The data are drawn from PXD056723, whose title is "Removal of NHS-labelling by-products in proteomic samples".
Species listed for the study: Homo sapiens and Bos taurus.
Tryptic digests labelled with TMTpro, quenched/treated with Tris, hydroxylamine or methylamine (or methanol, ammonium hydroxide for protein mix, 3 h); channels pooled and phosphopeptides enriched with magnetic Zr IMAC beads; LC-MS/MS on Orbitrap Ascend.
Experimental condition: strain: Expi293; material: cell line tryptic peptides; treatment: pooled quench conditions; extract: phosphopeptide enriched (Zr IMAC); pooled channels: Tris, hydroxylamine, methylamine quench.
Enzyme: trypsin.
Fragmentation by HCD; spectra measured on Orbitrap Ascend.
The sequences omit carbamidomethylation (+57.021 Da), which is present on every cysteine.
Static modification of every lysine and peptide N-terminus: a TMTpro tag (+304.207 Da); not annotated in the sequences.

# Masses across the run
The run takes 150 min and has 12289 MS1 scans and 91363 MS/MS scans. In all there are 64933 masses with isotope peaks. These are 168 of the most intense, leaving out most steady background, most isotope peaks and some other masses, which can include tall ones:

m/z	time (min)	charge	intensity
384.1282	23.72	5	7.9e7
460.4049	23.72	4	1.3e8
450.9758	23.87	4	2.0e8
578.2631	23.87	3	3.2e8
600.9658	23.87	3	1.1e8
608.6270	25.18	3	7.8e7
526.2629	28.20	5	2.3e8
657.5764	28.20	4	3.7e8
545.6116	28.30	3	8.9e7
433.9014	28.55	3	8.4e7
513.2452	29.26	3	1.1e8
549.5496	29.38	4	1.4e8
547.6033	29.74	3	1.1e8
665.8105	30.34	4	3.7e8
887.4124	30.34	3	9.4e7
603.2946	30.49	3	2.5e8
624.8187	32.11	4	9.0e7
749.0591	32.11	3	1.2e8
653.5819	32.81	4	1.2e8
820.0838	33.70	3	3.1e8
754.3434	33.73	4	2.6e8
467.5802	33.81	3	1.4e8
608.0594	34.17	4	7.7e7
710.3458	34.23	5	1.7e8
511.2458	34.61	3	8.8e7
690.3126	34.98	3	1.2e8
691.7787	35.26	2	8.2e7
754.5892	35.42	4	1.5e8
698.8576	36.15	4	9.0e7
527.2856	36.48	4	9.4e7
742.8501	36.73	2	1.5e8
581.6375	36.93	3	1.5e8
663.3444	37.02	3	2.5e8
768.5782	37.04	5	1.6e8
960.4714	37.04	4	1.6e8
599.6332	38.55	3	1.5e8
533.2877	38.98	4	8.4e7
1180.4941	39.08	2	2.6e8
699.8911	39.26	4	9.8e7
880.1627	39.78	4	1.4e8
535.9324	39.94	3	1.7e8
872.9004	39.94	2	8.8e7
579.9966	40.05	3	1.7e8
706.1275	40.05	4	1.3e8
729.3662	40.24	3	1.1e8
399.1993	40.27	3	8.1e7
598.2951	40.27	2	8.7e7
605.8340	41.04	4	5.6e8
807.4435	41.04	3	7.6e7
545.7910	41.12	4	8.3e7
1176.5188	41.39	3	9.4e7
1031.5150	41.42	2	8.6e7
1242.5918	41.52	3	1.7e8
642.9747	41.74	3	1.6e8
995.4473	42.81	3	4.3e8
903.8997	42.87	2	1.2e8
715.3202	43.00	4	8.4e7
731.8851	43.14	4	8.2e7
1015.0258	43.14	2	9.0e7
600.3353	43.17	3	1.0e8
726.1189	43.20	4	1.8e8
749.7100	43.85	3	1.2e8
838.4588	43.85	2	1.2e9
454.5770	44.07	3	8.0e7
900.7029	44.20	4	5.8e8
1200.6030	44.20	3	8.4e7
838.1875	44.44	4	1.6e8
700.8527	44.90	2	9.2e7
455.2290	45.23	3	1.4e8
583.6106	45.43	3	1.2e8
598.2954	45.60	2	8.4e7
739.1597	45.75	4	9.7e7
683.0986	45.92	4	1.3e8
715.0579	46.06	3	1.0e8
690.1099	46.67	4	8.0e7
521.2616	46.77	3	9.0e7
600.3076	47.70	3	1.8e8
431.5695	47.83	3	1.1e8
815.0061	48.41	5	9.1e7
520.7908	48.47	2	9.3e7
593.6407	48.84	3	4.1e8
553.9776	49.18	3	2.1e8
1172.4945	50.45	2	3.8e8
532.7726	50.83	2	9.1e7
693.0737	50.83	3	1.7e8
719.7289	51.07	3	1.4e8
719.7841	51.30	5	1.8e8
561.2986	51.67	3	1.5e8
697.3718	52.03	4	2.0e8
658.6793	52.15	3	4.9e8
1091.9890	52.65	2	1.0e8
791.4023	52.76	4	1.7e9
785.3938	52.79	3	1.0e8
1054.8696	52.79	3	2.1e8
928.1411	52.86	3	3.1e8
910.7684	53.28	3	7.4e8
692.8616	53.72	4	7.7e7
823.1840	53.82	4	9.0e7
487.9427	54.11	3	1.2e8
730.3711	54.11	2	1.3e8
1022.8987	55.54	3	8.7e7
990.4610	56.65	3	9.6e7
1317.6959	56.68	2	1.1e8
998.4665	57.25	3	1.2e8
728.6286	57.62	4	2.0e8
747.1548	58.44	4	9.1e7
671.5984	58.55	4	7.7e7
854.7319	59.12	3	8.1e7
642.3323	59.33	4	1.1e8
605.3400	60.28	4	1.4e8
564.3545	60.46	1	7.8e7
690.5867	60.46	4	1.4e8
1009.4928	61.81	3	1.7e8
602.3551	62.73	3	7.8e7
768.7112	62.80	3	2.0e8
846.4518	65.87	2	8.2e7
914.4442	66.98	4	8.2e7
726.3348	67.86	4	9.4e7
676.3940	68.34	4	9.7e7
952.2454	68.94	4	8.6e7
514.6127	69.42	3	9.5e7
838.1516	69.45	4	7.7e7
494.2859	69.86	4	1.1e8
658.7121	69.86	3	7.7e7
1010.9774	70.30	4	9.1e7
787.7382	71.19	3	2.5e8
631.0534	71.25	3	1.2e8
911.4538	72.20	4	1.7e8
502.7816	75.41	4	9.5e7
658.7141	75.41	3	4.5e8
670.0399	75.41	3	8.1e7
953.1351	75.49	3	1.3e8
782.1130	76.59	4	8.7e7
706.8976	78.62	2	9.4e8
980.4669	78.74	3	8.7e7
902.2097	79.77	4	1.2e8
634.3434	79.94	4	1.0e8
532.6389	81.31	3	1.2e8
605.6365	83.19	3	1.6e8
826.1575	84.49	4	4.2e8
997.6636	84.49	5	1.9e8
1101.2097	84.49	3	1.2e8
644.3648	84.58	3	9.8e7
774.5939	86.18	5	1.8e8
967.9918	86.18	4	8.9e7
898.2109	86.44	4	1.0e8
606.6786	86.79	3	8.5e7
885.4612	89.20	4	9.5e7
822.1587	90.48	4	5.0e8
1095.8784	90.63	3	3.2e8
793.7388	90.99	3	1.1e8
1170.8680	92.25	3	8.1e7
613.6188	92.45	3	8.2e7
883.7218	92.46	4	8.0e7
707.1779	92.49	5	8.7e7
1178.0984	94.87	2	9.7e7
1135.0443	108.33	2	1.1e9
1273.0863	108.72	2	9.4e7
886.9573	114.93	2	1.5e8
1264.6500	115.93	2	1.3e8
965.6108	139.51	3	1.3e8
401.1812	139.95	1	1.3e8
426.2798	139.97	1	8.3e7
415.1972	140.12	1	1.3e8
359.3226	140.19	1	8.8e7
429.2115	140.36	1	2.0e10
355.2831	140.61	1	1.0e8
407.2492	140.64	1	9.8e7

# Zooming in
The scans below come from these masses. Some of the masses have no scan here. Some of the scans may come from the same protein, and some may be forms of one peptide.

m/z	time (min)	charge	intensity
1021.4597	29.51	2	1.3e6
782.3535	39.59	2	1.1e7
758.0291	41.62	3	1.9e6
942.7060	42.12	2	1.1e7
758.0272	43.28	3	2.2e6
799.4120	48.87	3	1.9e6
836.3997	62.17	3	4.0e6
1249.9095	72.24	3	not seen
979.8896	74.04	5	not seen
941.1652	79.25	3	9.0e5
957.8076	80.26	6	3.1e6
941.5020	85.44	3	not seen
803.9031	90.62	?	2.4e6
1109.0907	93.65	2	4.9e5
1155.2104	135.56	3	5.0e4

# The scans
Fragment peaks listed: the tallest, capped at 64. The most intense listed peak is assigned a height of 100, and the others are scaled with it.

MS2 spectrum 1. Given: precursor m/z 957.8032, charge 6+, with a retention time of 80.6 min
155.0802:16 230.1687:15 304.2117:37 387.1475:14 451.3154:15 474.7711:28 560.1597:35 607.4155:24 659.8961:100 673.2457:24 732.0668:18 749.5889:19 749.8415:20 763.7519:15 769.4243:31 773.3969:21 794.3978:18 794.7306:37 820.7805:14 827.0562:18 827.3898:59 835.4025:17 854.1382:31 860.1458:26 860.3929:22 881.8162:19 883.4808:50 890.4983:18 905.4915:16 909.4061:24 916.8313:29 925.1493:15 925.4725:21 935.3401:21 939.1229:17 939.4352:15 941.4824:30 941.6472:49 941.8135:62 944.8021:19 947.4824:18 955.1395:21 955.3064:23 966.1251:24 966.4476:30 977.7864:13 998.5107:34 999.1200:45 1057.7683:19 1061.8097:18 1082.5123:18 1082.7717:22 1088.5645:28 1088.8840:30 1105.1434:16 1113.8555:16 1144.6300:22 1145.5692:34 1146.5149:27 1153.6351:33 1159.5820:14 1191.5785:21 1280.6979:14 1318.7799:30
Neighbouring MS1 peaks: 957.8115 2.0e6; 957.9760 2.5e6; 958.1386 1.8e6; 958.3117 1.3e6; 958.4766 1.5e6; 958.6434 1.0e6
Matches: not identified

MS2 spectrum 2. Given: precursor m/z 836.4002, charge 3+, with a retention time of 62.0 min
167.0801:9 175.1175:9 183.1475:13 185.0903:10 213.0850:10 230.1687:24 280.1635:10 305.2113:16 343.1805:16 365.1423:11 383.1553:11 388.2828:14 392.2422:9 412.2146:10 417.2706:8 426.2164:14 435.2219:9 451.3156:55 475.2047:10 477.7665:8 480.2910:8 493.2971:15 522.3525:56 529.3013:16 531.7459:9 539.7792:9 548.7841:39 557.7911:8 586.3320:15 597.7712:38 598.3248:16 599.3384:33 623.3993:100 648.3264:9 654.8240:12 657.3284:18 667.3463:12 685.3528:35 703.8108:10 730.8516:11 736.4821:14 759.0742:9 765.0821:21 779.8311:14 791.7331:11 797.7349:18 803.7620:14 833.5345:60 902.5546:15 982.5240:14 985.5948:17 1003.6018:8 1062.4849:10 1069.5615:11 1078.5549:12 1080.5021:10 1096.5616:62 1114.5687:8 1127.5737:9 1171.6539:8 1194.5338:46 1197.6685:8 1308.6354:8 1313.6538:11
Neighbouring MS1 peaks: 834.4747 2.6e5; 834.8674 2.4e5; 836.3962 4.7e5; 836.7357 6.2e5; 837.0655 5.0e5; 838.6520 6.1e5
Matches:
1) SHSS[Phospho]PSLNPDTS[Phospho]PITAK (0.50)
2) SHS[Phospho]SPSLNPDTS[Phospho]PITAK (0.45)
Localization is not certain.
Protein: PH and SEC7 domain-containing protein 3 (PSD3, Q9NYI0)
Ion assignments, assuming the first:
167.0801 9 int(PS-18)
175.1175 9 unassigned
183.1475 13 unassigned
185.0903 10 int(PS)
213.0850 10 int(PD)
230.1687 24 unassigned
280.1635 10 unassigned
305.2113 16 whole tag
343.1805 16 b4-98^2+
365.1423 11 unassigned
383.1553 11 unassigned
388.2828 14 unassigned
392.2422 9 b1
412.2146 10 int(PSLN)
417.2706 8 y5^2+
426.2164 14 unassigned
435.2219 9 b6-98^2+
451.3156 55 y1
475.2047 10 b6-18^2+
477.7665 8 unassigned
480.2910 8 unassigned
493.2971 15 unassigned
522.3525 56 y2
529.3013 16 b2
531.7459 9 b7-18^2+
539.7792 9 unassigned
548.7841 39 b8-98^2+
557.7911 8 unassigned
586.3320 15 unassigned
597.7712 38 b8^2+
598.3248 16 b3-18
599.3384 33 unassigned
623.3993 100 y3
648.3264 9 y9-18^2+
654.8240 12 b10-98^2+
657.3284 18 y9^2+
667.3463 12 unassigned
685.3528 35 b4-98
703.8108 10 b10^2+
730.8516 11 unassigned
736.4821 14 y4
759.0742 9 unassigned
765.0821 21 unassigned
779.8311 14 unassigned
791.7331 11 unassigned
797.7349 18 unassigned
803.7620 14 unassigned
833.5345 60 y5
902.5546 15 y6-98
982.5240 14 b7-98
985.5948 17 unassigned
1003.6018 8 y7-98
1062.4849 10 b7-18
1069.5615 11 unassigned
1078.5549 12 unassigned
1080.5021 10 b7
1096.5616 62 b8-98
1114.5687 8 unassigned
1127.5737 9 unassigned
1171.6539 8 unassigned
1194.5338 46 b8
1197.6685 8 unassigned
1308.6354 8 b10-98
1313.6538 11 y9

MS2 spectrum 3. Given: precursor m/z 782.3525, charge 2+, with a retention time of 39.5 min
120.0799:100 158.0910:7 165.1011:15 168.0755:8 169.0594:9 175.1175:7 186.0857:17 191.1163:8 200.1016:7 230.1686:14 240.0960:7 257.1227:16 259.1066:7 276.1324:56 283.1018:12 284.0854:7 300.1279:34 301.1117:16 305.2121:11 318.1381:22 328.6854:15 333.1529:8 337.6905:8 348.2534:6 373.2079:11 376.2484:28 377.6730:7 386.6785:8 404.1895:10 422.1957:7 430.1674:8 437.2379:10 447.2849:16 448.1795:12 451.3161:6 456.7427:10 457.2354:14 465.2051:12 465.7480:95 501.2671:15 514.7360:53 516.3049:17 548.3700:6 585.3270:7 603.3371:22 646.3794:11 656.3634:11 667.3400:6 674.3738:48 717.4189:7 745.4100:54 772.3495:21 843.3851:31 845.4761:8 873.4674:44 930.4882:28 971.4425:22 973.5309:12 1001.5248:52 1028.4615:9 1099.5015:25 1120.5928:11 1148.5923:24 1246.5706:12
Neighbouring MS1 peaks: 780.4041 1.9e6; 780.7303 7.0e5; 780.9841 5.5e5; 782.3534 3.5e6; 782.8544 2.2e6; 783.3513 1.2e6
Matches:
1) AAS[Phospho]SAAQGAFQGN (0.85)
2) AASS[Phospho]AAQGAFQGN (0.10)
Localization is not certain.
Protein: Secretory carrier-associated membrane protein 2 (SCAMP2, O15127)
Ion assignments, assuming the first:
120.0799 100 immonium F
158.0910 7 int(QG-28)
165.1011 15 unassigned
168.0755 8 unassigned
169.0594 9 unassigned
175.1175 7 unassigned
186.0857 17 int(QG)
191.1163 8 unassigned
200.1016 7 int(AQ)
230.1686 14 unassigned
240.0960 7 unassigned
257.1227 16 int(AQG)
259.1066 7 unassigned
276.1324 56 int(FQ)
283.1018 12 unassigned
284.0854 7 unassigned
300.1279 34 y3-18
301.1117 16 y3-17
305.2121 11 whole tag
318.1381 22 y3
328.6854 15 unassigned
333.1529 8 int(FQG)
337.6905 8 unassigned
348.2534 6 a1
373.2079 11 unassigned
376.2484 28 b1
377.6730 7 unassigned
386.6785 8 unassigned
404.1895 10 int(QGAF)
422.1957 7 unassigned
430.1674 8 unassigned
437.2379 10 unassigned
447.2849 16 b2
448.1795 12 y4-17
451.3161 6 unassigned
456.7427 10 unassigned
457.2354 14 unassigned
465.2051 12 y4
465.7480 95 unassigned
501.2671 15 unassigned
514.7360 53 unassigned
516.3049 17 b3-98
548.3700 6 unassigned
585.3270 7 unassigned
603.3371 22 b4-98
646.3794 11 unassigned
656.3634 11 unassigned
667.3400 6 unassigned
674.3738 48 b5-98
717.4189 7 unassigned
745.4100 54 b6-98
772.3495 21 b5
843.3851 31 b6
845.4761 8 unassigned
873.4674 44 b7-98
930.4882 28 b8-98
971.4425 22 b7
973.5309 12 unassigned
1001.5248 52 b9-98
1028.4615 9 b8
1099.5015 25 b9
1120.5928 11 unassigned
1148.5923 24 b10-98
1246.5706 12 b10

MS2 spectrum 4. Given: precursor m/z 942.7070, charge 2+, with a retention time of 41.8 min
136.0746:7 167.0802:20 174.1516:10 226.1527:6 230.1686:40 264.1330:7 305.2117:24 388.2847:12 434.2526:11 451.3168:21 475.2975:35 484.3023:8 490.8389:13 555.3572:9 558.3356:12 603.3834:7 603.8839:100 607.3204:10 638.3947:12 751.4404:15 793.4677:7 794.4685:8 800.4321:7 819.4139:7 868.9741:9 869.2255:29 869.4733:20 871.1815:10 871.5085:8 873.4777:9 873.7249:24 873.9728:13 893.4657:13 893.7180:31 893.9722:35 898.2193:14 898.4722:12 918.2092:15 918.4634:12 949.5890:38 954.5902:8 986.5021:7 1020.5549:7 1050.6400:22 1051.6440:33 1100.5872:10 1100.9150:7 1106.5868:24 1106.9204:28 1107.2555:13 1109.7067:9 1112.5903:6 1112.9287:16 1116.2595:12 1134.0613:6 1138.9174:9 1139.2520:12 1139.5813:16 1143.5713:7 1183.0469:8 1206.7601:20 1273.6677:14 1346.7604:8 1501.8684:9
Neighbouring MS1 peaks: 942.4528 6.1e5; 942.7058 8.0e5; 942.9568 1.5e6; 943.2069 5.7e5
Matches: unassigned

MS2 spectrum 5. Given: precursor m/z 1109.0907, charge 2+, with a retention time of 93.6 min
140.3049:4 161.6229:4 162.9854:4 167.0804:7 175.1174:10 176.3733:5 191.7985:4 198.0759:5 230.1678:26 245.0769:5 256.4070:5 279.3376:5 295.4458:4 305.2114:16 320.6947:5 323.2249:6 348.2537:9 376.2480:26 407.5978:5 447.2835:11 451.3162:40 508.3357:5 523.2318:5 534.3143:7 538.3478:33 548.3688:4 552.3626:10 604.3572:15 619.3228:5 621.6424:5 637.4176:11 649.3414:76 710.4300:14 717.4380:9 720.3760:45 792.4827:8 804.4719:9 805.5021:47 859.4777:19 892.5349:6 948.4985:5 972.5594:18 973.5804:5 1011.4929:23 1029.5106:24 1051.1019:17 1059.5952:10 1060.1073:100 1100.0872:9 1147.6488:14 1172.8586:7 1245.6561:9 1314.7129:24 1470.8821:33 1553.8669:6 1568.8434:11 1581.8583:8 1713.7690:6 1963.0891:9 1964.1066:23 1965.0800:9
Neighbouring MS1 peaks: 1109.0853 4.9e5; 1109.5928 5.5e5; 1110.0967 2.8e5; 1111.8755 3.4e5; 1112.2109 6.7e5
Matches:
1) AASDPLLSS[Phospho]VSPAVSK (0.50)
2) AASDPLLSSVS[Phospho]PAVSK (0.45)
3) AASDPLLS[Phospho]SVSPAVSK (0.05)
Localization is not certain.
Protein: Transcription factor E3 (TFE3, P19532)
Ion assignments, assuming the first:
140.3049 4 unassigned
161.6229 4 unassigned
162.9854 4 unassigned
167.0804 7 unassigned
175.1174 10 unassigned
176.3733 5 unassigned
191.7985 4 unassigned
198.0759 5 unassigned
230.1678 26 unassigned
245.0769 5 unassigned
256.4070 5 unassigned
279.3376 5 unassigned
295.4458 4 unassigned
305.2114 16 whole tag
320.6947 5 unassigned
323.2249 6 unassigned
348.2537 9 a1
376.2480 26 b1
407.5978 5 unassigned
447.2835 11 b2
451.3162 40 y1
508.3357 5 unassigned
523.2318 5 unassigned
534.3143 7 b3
538.3478 33 y2
548.3688 4 unassigned
552.3626 10 unassigned
604.3572 15 unassigned
619.3228 5 unassigned
621.6424 5 unassigned
637.4176 11 y3
649.3414 76 b4
710.4300 14 unassigned
717.4380 9 unassigned
720.3760 45 unassigned
792.4827 8 unassigned
804.4719 9 unassigned
805.5021 47 y5
859.4777 19 b6
892.5349 6 y6
948.4985 5 unassigned
972.5594 18 b7
973.5804 5 unassigned
1011.4929 23 unassigned
1029.5106 24 unassigned
1051.1019 17 unassigned
1059.5952 10 b8
1060.1073 100 precursor-98^2+
1100.0872 9 precursor-18^2+
1147.6488 14 y9-98
1172.8586 7 unassigned
1245.6561 9 unassigned
1314.7129 24 b11-98
1470.8821 33 y12-98
1553.8669 6 unassigned
1568.8434 11 y12
1581.8583 8 b14-98
1713.7690 6 unassigned
1963.0891 9 unassigned
1964.1066 23 unassigned
1965.0800 9 unassigned

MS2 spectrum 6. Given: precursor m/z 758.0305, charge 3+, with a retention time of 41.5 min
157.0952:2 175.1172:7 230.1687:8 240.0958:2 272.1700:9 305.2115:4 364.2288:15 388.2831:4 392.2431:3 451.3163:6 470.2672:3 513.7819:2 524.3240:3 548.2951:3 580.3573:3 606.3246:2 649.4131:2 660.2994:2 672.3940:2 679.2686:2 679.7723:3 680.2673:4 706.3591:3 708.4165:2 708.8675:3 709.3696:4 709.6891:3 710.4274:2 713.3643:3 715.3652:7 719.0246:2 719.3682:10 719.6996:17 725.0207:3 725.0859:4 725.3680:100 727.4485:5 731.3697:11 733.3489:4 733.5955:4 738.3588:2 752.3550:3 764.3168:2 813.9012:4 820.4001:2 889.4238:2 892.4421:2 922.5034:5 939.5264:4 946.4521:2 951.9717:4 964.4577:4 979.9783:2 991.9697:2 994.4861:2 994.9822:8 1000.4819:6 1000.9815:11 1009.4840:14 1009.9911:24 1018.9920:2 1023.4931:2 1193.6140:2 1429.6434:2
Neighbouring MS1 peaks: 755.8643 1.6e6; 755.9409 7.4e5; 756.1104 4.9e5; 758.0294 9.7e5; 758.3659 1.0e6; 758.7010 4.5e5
Matches:
1) SSS[Phospho]QSGSGPSSPDSVLRPR (0.50)
2) SS[Phospho]SQSGSGPSSPDSVLRPR (0.35)
3) SSSQS[Phospho]GSGPSSPDSVLRPR (0.05)
Localization is not certain.
Protein: Leucine-rich repeat and calponin homology domain-containing protein 4 (LRCH4, O75427)
Ion assignments, assuming the first:
157.0952 2 unassigned
175.1172 7 y1
230.1687 8 unassigned
240.0958 2 unassigned
272.1700 9 y2
305.2115 4 whole tag
364.2288 15 y6^2+
388.2831 4 unassigned
392.2431 3 b1
451.3163 6 unassigned
470.2672 3 y8^2+
513.7819 2 y9^2+
524.3240 3 y4-17
548.2951 3 b3-98
580.3573 3 unassigned
606.3246 2 unassigned
649.4131 2 unassigned
660.2994 2 unassigned
672.3940 2 unassigned
679.2686 2 unassigned
679.7723 3 unassigned
680.2673 4 unassigned
706.3591 3 y14^2+
708.4165 2 unassigned
708.8675 3 unassigned
709.3696 4 unassigned
709.6891 3 unassigned
710.4274 2 y6-17
713.3643 3 unassigned
715.3652 7 unassigned
719.0246 2 unassigned
719.3682 10 unassigned
719.6996 17 unassigned
725.0207 3 unassigned
725.0859 4 unassigned
725.3680 100 precursor-98^3+
727.4485 5 y6
731.3697 11 unassigned
733.3489 4 unassigned
733.5955 4 unassigned
738.3588 2 unassigned
752.3550 3 precursor-17^3+
764.3168 2 unassigned
813.9012 4 y16^2+
820.4001 2 b6-98
889.4238 2 unassigned
892.4421 2 unassigned
922.5034 5 y8-17
939.5264 4 y8
946.4521 2 unassigned
951.9717 4 b17-98^2+
964.4577 4 b8-98
979.9783 2 unassigned
991.9697 2 unassigned
994.4861 2 unassigned
994.9822 8 unassigned
1000.4819 6 unassigned
1000.9815 11 unassigned
1009.4840 14 unassigned
1009.9911 24 unassigned
1018.9920 2 unassigned
1023.4931 2 unassigned
1193.6140 2 y11-17
1429.6434 2 unassigned

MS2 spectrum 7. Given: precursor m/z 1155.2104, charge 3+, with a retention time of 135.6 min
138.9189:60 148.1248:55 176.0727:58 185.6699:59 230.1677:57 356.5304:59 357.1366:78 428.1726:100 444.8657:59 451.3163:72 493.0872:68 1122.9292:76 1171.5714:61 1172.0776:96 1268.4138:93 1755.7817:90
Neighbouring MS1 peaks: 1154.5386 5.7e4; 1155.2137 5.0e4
Matches: no confident match

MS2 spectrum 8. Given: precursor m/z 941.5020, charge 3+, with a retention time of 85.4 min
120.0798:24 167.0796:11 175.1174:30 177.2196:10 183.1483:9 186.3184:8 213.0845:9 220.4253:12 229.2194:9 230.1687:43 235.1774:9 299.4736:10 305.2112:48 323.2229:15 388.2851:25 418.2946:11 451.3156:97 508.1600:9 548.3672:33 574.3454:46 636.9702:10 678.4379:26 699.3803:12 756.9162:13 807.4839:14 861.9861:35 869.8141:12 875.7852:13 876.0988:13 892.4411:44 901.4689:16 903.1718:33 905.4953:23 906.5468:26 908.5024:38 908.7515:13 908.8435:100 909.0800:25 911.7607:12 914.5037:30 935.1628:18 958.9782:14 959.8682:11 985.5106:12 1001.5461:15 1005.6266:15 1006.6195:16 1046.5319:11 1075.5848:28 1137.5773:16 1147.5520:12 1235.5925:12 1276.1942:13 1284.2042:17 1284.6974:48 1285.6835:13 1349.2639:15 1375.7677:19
Matches:
1) TVS[Phospho]PGSVSPIHGQGQVVENLK at M+1 (0.95)
Protein: Intersectin-2 (ITSN2, Q9NZM3)
Ion assignments:
120.0798 24 unassigned
167.0796 11 unassigned
175.1174 30 unassigned
177.2196 10 unassigned
183.1483 9 unassigned
186.3184 8 unassigned
213.0845 9 unassigned
220.4253 12 unassigned
229.2194 9 unassigned
230.1687 43 unassigned
235.1774 9 unassigned
299.4736 10 unassigned
305.2112 48 whole tag
323.2229 15 unassigned
388.2851 25 unassigned
418.2946 11 unassigned
451.3156 97 y1
508.1600 9 unassigned
548.3672 33 unassigned
574.3454 46 b3-98
636.9702 10 unassigned
678.4379 26 y3
699.3803 12 unassigned
756.9162 13 y11^2+
807.4839 14 y4
861.9861 35 y13^2+
869.8141 12 unassigned
875.7852 13 unassigned
876.0988 13 unassigned
892.4411 44 unassigned
901.4689 16 unassigned
903.1718 33 unassigned
905.4953 23 y14^2+
906.5468 26 y5
908.5024 38 precursor-98^3+
908.7515 13 unassigned
908.8435 100 precursor-98^3+ 13C
909.0800 25 unassigned
911.7607 12 unassigned
914.5037 30 unassigned
935.1628 18 precursor-18^3+
958.9782 14 unassigned
959.8682 11 unassigned
985.5106 12 unassigned
1001.5461 15 b8-98
1005.6266 15 unassigned
1006.6195 16 unassigned
1046.5319 11 unassigned
1075.5848 28 y18^2+
1137.5773 16 unassigned
1147.5520 12 unassigned
1235.5925 12 unassigned
1276.1942 13 unassigned
1284.2042 17 unassigned
1284.6974 48 unassigned
1285.6835 13 unassigned
1349.2639 15 unassigned
1375.7677 19 y10

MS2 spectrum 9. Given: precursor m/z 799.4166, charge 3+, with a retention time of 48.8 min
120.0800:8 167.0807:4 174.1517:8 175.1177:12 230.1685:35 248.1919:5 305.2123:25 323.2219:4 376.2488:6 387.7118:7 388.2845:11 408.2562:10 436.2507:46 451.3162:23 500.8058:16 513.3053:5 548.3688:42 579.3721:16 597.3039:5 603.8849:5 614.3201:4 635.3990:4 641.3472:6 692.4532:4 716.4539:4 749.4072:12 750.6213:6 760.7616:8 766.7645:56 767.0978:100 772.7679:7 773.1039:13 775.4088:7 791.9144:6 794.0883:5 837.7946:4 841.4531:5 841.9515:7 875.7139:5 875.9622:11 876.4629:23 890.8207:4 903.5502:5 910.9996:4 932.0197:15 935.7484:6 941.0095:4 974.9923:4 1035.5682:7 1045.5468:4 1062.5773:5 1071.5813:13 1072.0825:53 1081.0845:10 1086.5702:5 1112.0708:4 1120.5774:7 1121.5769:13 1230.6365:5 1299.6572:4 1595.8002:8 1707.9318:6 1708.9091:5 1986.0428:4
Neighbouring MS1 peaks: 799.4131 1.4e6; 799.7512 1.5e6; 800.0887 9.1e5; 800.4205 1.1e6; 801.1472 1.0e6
Matches:
1) MPSSENEKAVS[Phospho]PK (0.85)
Protein: Intersectin-2 (ITSN2, Q9NZM3)
Ion assignments:
120.0800 8 unassigned
167.0807 4 unassigned
174.1517 8 unassigned
175.1177 12 unassigned
230.1685 35 unassigned
248.1919 5 unassigned
305.2123 25 whole tag
323.2219 4 unassigned
376.2488 6 unassigned
387.7118 7 unassigned
388.2845 11 unassigned
408.2562 10 a1
436.2507 46 b1
451.3162 23 y1
500.8058 16 unassigned
513.3053 5 unassigned
548.3688 42 y2
579.3721 16 unassigned
597.3039 5 unassigned
603.8849 5 unassigned
614.3201 4 unassigned
635.3990 4 unassigned
641.3472 6 unassigned
692.4532 4 unassigned
716.4539 4 y4-98
749.4072 12 unassigned
750.6213 6 unassigned
760.7616 8 unassigned
766.7645 56 precursor-98^3+
767.0978 100 precursor-98^3+ 13C
772.7679 7 unassigned
773.1039 13 unassigned
775.4088 7 unassigned
791.9144 6 b9^2+
794.0883 5 unassigned
837.7946 4 unassigned
841.4531 5 b10^2+
841.9515 7 b10^2+ 13C
875.7139 5 unassigned
875.9622 11 b11-98^2+
876.4629 23 b11-98^2+ 13C
890.8207 4 unassigned
903.5502 5 unassigned
910.9996 4 unassigned
932.0197 15 y12-98^2+
935.7484 6 unassigned
941.0095 4 unassigned
974.9923 4 unassigned
1035.5682 7 unassigned
1045.5468 4 unassigned
1062.5773 5 unassigned
1071.5813 13 unassigned
1072.0825 53 unassigned
1081.0845 10 unassigned
1086.5702 5 unassigned
1112.0708 4 unassigned
1120.5774 7 unassigned
1121.5769 13 unassigned
1230.6365 5 unassigned
1299.6572 4 unassigned
1595.8002 8 unassigned
1707.9318 6 unassigned
1708.9091 5 unassigned
1986.0428 4 unassigned

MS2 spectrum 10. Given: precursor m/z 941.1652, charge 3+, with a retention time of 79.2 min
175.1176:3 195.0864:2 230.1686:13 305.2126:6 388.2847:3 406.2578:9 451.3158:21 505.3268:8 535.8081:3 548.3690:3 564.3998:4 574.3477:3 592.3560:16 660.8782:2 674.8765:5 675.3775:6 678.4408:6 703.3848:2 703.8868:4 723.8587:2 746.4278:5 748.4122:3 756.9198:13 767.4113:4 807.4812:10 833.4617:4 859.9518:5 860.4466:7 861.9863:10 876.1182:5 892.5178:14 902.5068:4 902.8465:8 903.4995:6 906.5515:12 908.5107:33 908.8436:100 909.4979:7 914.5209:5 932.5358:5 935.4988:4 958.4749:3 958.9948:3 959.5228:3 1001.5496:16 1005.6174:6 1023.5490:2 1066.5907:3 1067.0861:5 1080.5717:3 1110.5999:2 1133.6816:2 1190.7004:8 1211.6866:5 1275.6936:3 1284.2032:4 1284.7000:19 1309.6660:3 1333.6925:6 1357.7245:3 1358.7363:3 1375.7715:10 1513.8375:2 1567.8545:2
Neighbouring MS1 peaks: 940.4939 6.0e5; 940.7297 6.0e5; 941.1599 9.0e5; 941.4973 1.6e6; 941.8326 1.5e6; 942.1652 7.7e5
Matches:
1) TVSPGSVS[Phospho]PIHGQGQVVENLK (0.99)
Protein: Intersectin-2 (ITSN2, Q9NZM3)
Ion assignments:
175.1176 3 unassigned
195.0864 2 int(HG)
230.1686 13 unassigned
305.2126 6 whole tag
388.2847 3 unassigned
406.2578 9 b1
451.3158 21 y1
505.3268 8 b2
535.8081 3 unassigned
548.3690 3 unassigned
564.3998 4 y2
574.3477 3 b3-18
592.3560 16 b3
660.8782 2 unassigned
674.8765 5 b11-98^2+
675.3775 6 b11-98^2+ 13C
678.4408 6 y3
703.3848 2 b12-98^2+
703.8868 4 b12-98^2+ 13C
723.8587 2 b11^2+
746.4278 5 b5
748.4122 3 y11-17^2+
756.9198 13 y11^2+
767.4113 4 b13-98^2+
807.4812 10 y4
833.4617 4 b6
859.9518 5 b15-98^2+
860.4466 7 b15-98^2+ 13C
861.9863 10 y13^2+
876.1182 5 unassigned
892.5178 14 unassigned
902.5068 4 unassigned
902.8465 8 unassigned
903.4995 6 unassigned
906.5515 12 y5
908.5107 33 precursor-98^3+
908.8436 100 precursor-98^3+ 13C
909.4979 7 unassigned
914.5209 5 b7-18
932.5358 5 b7
935.4988 4 precursor-17^3+
958.4749 3 b16^2+
958.9948 3 unassigned
959.5228 3 unassigned
1001.5496 16 b8-98
1005.6174 6 y6
1023.5490 2 b18-98^2+
1066.5907 3 y18-98^2+
1067.0861 5 y18-98^2+ 13C
1080.5717 3 b19-98^2+
1110.5999 2 unassigned
1133.6816 2 y7
1190.7004 8 y8
1211.6866 5 b10-98
1275.6936 3 unassigned
1284.2032 4 unassigned
1284.7000 19 unassigned
1309.6660 3 b10
1333.6925 6 unassigned
1357.7245 3 unassigned
1358.7363 3 y10-17
1375.7715 10 y10
1513.8375 2 unassigned
1567.8545 2 unassigned

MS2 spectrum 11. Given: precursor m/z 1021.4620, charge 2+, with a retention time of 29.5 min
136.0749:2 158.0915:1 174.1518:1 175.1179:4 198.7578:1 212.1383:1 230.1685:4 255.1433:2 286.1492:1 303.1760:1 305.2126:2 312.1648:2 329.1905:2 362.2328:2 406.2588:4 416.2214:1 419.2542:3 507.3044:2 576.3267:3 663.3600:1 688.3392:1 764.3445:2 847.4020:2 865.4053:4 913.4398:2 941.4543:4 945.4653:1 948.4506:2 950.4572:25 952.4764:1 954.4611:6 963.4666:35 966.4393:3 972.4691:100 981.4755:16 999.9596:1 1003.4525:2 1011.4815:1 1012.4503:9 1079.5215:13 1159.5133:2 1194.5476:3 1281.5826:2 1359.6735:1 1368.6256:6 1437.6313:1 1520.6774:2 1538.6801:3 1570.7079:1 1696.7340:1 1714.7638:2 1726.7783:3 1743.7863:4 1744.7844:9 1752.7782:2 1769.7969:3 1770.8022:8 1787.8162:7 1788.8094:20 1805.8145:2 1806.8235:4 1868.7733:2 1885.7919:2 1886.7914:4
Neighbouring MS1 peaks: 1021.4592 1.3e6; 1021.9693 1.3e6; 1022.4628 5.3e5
Matches:
1) TTS[Phospho]SSDLTTSSSSSGPR (0.90)
2) TTSS[Phospho]SDLTTSSSSSGPR (0.05)
Localization is not certain.
Protein: DDB1- and CUL4-associated factor 10 (DCAF10, Q5QP82)
Ion assignments, assuming the first:
136.0749 2 unassigned
158.0915 1 y1-17
174.1518 1 unassigned
175.1179 4 y1
198.7578 1 unassigned
212.1383 1 unassigned
230.1685 4 unassigned
255.1433 2 y2-17
286.1492 1 unassigned
303.1760 1 unassigned
305.2126 2 whole tag
312.1648 2 y3-17
329.1905 2 y3
362.2328 2 unassigned
406.2588 4 b1
416.2214 1 y4
419.2542 3 unassigned
507.3044 2 b2
576.3267 3 b3-98
663.3600 1 b4-98
688.3392 1 unassigned
764.3445 2 y8
847.4020 2 unassigned
865.4053 4 unassigned
913.4398 2 unassigned
941.4543 4 unassigned
945.4653 1 unassigned
948.4506 2 unassigned
950.4572 25 unassigned
952.4764 1 unassigned
954.4611 6 unassigned
963.4666 35 unassigned
966.4393 3 y10
972.4691 100 precursor-98^2+
981.4755 16 unassigned
999.9596 1 unassigned
1003.4525 2 unassigned
1011.4815 1 unassigned
1012.4503 9 precursor-18^2+
1079.5215 13 y11
1159.5133 2 b8-18
1194.5476 3 y12
1281.5826 2 y13
1359.6735 1 unassigned
1368.6256 6 y14
1437.6313 1 y15-98
1520.6774 2 unassigned
1538.6801 3 y16-98
1570.7079 1 unassigned
1696.7340 1 unassigned
1714.7638 2 unassigned
1726.7783 3 unassigned
1743.7863 4 unassigned
1744.7844 9 unassigned
1752.7782 2 unassigned
1769.7969 3 unassigned
1770.8022 8 unassigned
1787.8162 7 unassigned
1788.8094 20 unassigned
1805.8145 2 unassigned
1806.8235 4 unassigned
1868.7733 2 unassigned
1885.7919 2 unassigned
1886.7914 4 unassigned

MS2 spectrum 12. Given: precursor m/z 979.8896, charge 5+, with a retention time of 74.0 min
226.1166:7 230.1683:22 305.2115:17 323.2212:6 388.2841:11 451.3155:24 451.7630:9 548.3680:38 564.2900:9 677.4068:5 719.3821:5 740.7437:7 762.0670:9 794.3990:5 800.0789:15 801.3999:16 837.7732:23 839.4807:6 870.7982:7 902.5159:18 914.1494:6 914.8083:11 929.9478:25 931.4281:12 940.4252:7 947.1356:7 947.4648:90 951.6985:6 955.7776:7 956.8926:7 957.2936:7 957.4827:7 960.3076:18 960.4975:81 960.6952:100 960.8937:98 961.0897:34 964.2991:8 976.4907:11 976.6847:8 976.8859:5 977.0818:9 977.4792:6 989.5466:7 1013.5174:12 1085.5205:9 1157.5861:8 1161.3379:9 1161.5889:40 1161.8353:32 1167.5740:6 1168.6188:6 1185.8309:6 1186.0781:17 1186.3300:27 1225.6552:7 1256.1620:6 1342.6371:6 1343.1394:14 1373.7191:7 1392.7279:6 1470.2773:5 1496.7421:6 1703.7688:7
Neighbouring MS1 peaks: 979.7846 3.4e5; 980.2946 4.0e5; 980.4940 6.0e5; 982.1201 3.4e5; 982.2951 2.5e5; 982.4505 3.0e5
Matches: unknown

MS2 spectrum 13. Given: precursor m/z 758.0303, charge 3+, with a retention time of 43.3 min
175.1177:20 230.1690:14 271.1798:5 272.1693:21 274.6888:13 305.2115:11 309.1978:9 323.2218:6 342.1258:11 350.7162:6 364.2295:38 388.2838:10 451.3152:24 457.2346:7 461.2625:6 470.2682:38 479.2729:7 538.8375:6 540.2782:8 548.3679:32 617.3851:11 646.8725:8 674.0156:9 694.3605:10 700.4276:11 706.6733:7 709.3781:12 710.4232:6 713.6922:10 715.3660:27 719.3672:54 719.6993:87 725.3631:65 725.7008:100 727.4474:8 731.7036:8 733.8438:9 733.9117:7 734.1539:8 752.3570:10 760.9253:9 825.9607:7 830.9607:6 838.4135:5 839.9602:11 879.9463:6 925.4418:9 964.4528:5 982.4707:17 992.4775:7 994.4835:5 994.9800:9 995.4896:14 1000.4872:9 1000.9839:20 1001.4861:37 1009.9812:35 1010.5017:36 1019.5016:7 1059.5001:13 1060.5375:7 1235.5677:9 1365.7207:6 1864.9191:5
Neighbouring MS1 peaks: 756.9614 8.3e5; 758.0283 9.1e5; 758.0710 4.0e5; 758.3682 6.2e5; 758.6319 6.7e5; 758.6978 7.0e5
Matches:
1) SSSQSGSGPSS[Phospho]PDSVLRPR (0.85)
2) SSSQSGSGPS[Phospho]SPDSVLRPR (0.15)
Localization is not certain.
Protein: Leucine-rich repeat and calponin homology domain-containing protein 4 (LRCH4, O75427)
Ion assignments, assuming the first:
175.1177 20 y1
230.1690 14 unassigned
271.1798 5 y4^2+
272.1693 21 y2
274.6888 13 unassigned
305.2115 11 whole tag
309.1978 9 unassigned
323.2218 6 unassigned
342.1258 11 unassigned
350.7162 6 unassigned
364.2295 38 y6^2+
388.2838 10 unassigned
451.3152 24 unassigned
457.2346 7 unassigned
461.2625 6 b2-18
470.2682 38 y8^2+
479.2729 7 b2
538.8375 6 unassigned
540.2782 8 unassigned
548.3679 32 unassigned
617.3851 11 unassigned
646.8725 8 unassigned
674.0156 9 unassigned
694.3605 10 b4
700.4276 11 unassigned
706.6733 7 unassigned
709.3781 12 unassigned
710.4232 6 y6-17
713.6922 10 unassigned
715.3660 27 unassigned
719.3672 54 unassigned
719.6993 87 unassigned
725.3631 65 precursor-98^3+
725.7008 100 precursor-98^3+ 13C
727.4474 8 y6
731.7036 8 unassigned
733.8438 9 unassigned
733.9117 7 unassigned
734.1539 8 unassigned
752.3570 10 precursor-17^3+
760.9253 9 unassigned
825.9607 7 unassigned
830.9607 6 unassigned
838.4135 5 b6
839.9602 11 unassigned
879.9463 6 unassigned
925.4418 9 b7
964.4528 5 b8-18
982.4707 17 b8
992.4775 7 unassigned
994.4835 5 unassigned
994.9800 9 unassigned
995.4896 14 unassigned
1000.4872 9 b18-98^2+
1000.9839 20 b18-98^2+ 13C
1001.4861 37 b18-98^2+ 13C2
1009.9812 35 unassigned
1010.5017 36 unassigned
1019.5016 7 unassigned
1059.5001 13 unassigned
1060.5375 7 unassigned
1235.5677 9 b11-98
1365.7207 6 unassigned
1864.9191 5 unassigned

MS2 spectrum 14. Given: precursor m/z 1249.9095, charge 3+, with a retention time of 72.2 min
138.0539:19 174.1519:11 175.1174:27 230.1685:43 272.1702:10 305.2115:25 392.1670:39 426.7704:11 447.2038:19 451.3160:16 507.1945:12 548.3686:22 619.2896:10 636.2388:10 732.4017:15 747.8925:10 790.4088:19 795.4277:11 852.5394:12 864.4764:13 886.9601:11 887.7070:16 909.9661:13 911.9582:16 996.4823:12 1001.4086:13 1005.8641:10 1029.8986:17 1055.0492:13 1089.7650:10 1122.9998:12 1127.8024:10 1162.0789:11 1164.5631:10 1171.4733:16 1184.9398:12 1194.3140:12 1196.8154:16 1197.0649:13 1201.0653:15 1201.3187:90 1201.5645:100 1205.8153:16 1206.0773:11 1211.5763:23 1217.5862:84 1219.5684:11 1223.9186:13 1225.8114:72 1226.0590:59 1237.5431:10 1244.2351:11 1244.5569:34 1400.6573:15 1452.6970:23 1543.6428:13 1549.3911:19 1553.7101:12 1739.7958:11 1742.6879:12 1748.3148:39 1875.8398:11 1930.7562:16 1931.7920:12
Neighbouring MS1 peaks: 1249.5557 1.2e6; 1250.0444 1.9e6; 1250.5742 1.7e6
Matches:
1) KDS[Phospho]EEEVSLLGSQDIEEGNHQVEDGCR (0.80)
2) KDSEEEVS[Phospho]LLGSQDIEEGNHQVEDGCR (0.05)
Localization is not certain.
Protein: V-type proton ATPase 116 kDa subunit a 2 (ATP6V0A2, Q9Y487)
Ion assignments, assuming the first:
138.0539 19 unassigned
174.1519 11 unassigned
175.1174 27 y1
230.1685 43 unassigned
272.1702 10 unassigned
305.2115 25 whole tag
392.1670 39 y3
426.7704 11 b2^2+
447.2038 19 unassigned
451.3160 16 unassigned
507.1945 12 y4
548.3686 22 unassigned
619.2896 10 unassigned
636.2388 10 y5
732.4017 15 unassigned
747.8925 10 b8-98^2+
790.4088 19 unassigned
795.4277 11 unassigned
852.5394 12 b2
864.4764 13 unassigned
886.9601 11 unassigned
887.7070 16 unassigned
909.9661 13 b10^2+
911.9582 16 unassigned
996.4823 12 unassigned
1001.4086 13 unassigned
1005.8641 10 unassigned
1029.8986 17 unassigned
1055.0492 13 unassigned
1089.7650 10 unassigned
1122.9998 12 unassigned
1127.8024 10 unassigned
1162.0789 11 unassigned
1164.5631 10 unassigned
1171.4733 16 y10
1184.9398 12 unassigned
1194.3140 12 unassigned
1196.8154 16 unassigned
1197.0649 13 unassigned
1201.0653 15 unassigned
1201.3187 90 unassigned
1201.5645 100 unassigned
1205.8153 16 unassigned
1206.0773 11 unassigned
1211.5763 23 unassigned
1217.5862 84 unassigned
1219.5684 11 unassigned
1223.9186 13 unassigned
1225.8114 72 unassigned
1226.0590 59 unassigned
1237.5431 10 unassigned
1244.2351 11 precursor-17^3+
1244.5569 34 unassigned
1400.6573 15 unassigned
1452.6970 23 unassigned
1543.6428 13 unassigned
1549.3911 19 unassigned
1553.7101 12 unassigned
1739.7958 11 unassigned
1742.6879 12 unassigned
1748.3148 39 unassigned
1875.8398 11 unassigned
1930.7562 16 unassigned
1931.7920 12 unassigned

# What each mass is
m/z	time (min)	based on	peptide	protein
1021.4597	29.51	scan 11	TTS[Phospho]SSDLTTSSSSSGPR (site uncertain)	DCAF10
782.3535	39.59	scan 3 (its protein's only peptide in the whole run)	AAS[Phospho]SAAQGAFQGN (site uncertain)	SCAMP2 (rests on one peptide)
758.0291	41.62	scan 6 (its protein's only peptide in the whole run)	SSS[Phospho]QSGSGPSSPDSVLRPR (site uncertain)	LRCH4 (rests on one peptide)
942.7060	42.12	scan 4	unassigned	-
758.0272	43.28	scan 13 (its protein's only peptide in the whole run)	SSSQSGSGPSS[Phospho]PDSVLRPR (site uncertain)	LRCH4 (rests on one peptide)
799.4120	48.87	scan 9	MPSSENEKAVS[Phospho]PK	ITSN2
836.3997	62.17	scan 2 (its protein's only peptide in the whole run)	SHSS[Phospho]PSLNPDTS[Phospho]PITAK (site uncertain)	PSD3 (rests on one peptide)
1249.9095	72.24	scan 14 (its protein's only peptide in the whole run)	KDS[Phospho]EEEVSLLGSQDIEEGNHQVEDGCR (site uncertain)	ATP6V0A2 (rests on one peptide)
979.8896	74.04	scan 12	unassigned	-
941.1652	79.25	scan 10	TVSPGSVS[Phospho]PIHGQGQVVENLK	ITSN2
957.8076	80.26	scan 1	unassigned	-
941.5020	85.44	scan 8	TVS[Phospho]PGSVSPIHGQGQVVENLK at M+1	ITSN2
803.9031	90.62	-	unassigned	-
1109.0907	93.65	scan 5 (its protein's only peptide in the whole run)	AASDPLLSS[Phospho]VSPAVSK (site uncertain)	TFE3 (rests on one peptide)
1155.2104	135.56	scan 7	unassigned	-

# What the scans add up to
- Scans 8, 9 and 10: 2 peptides of Intersectin-2 (ITSN2, Q9NZM3). These scans cover residues 816-828 and 882-902 of its 1697 residues.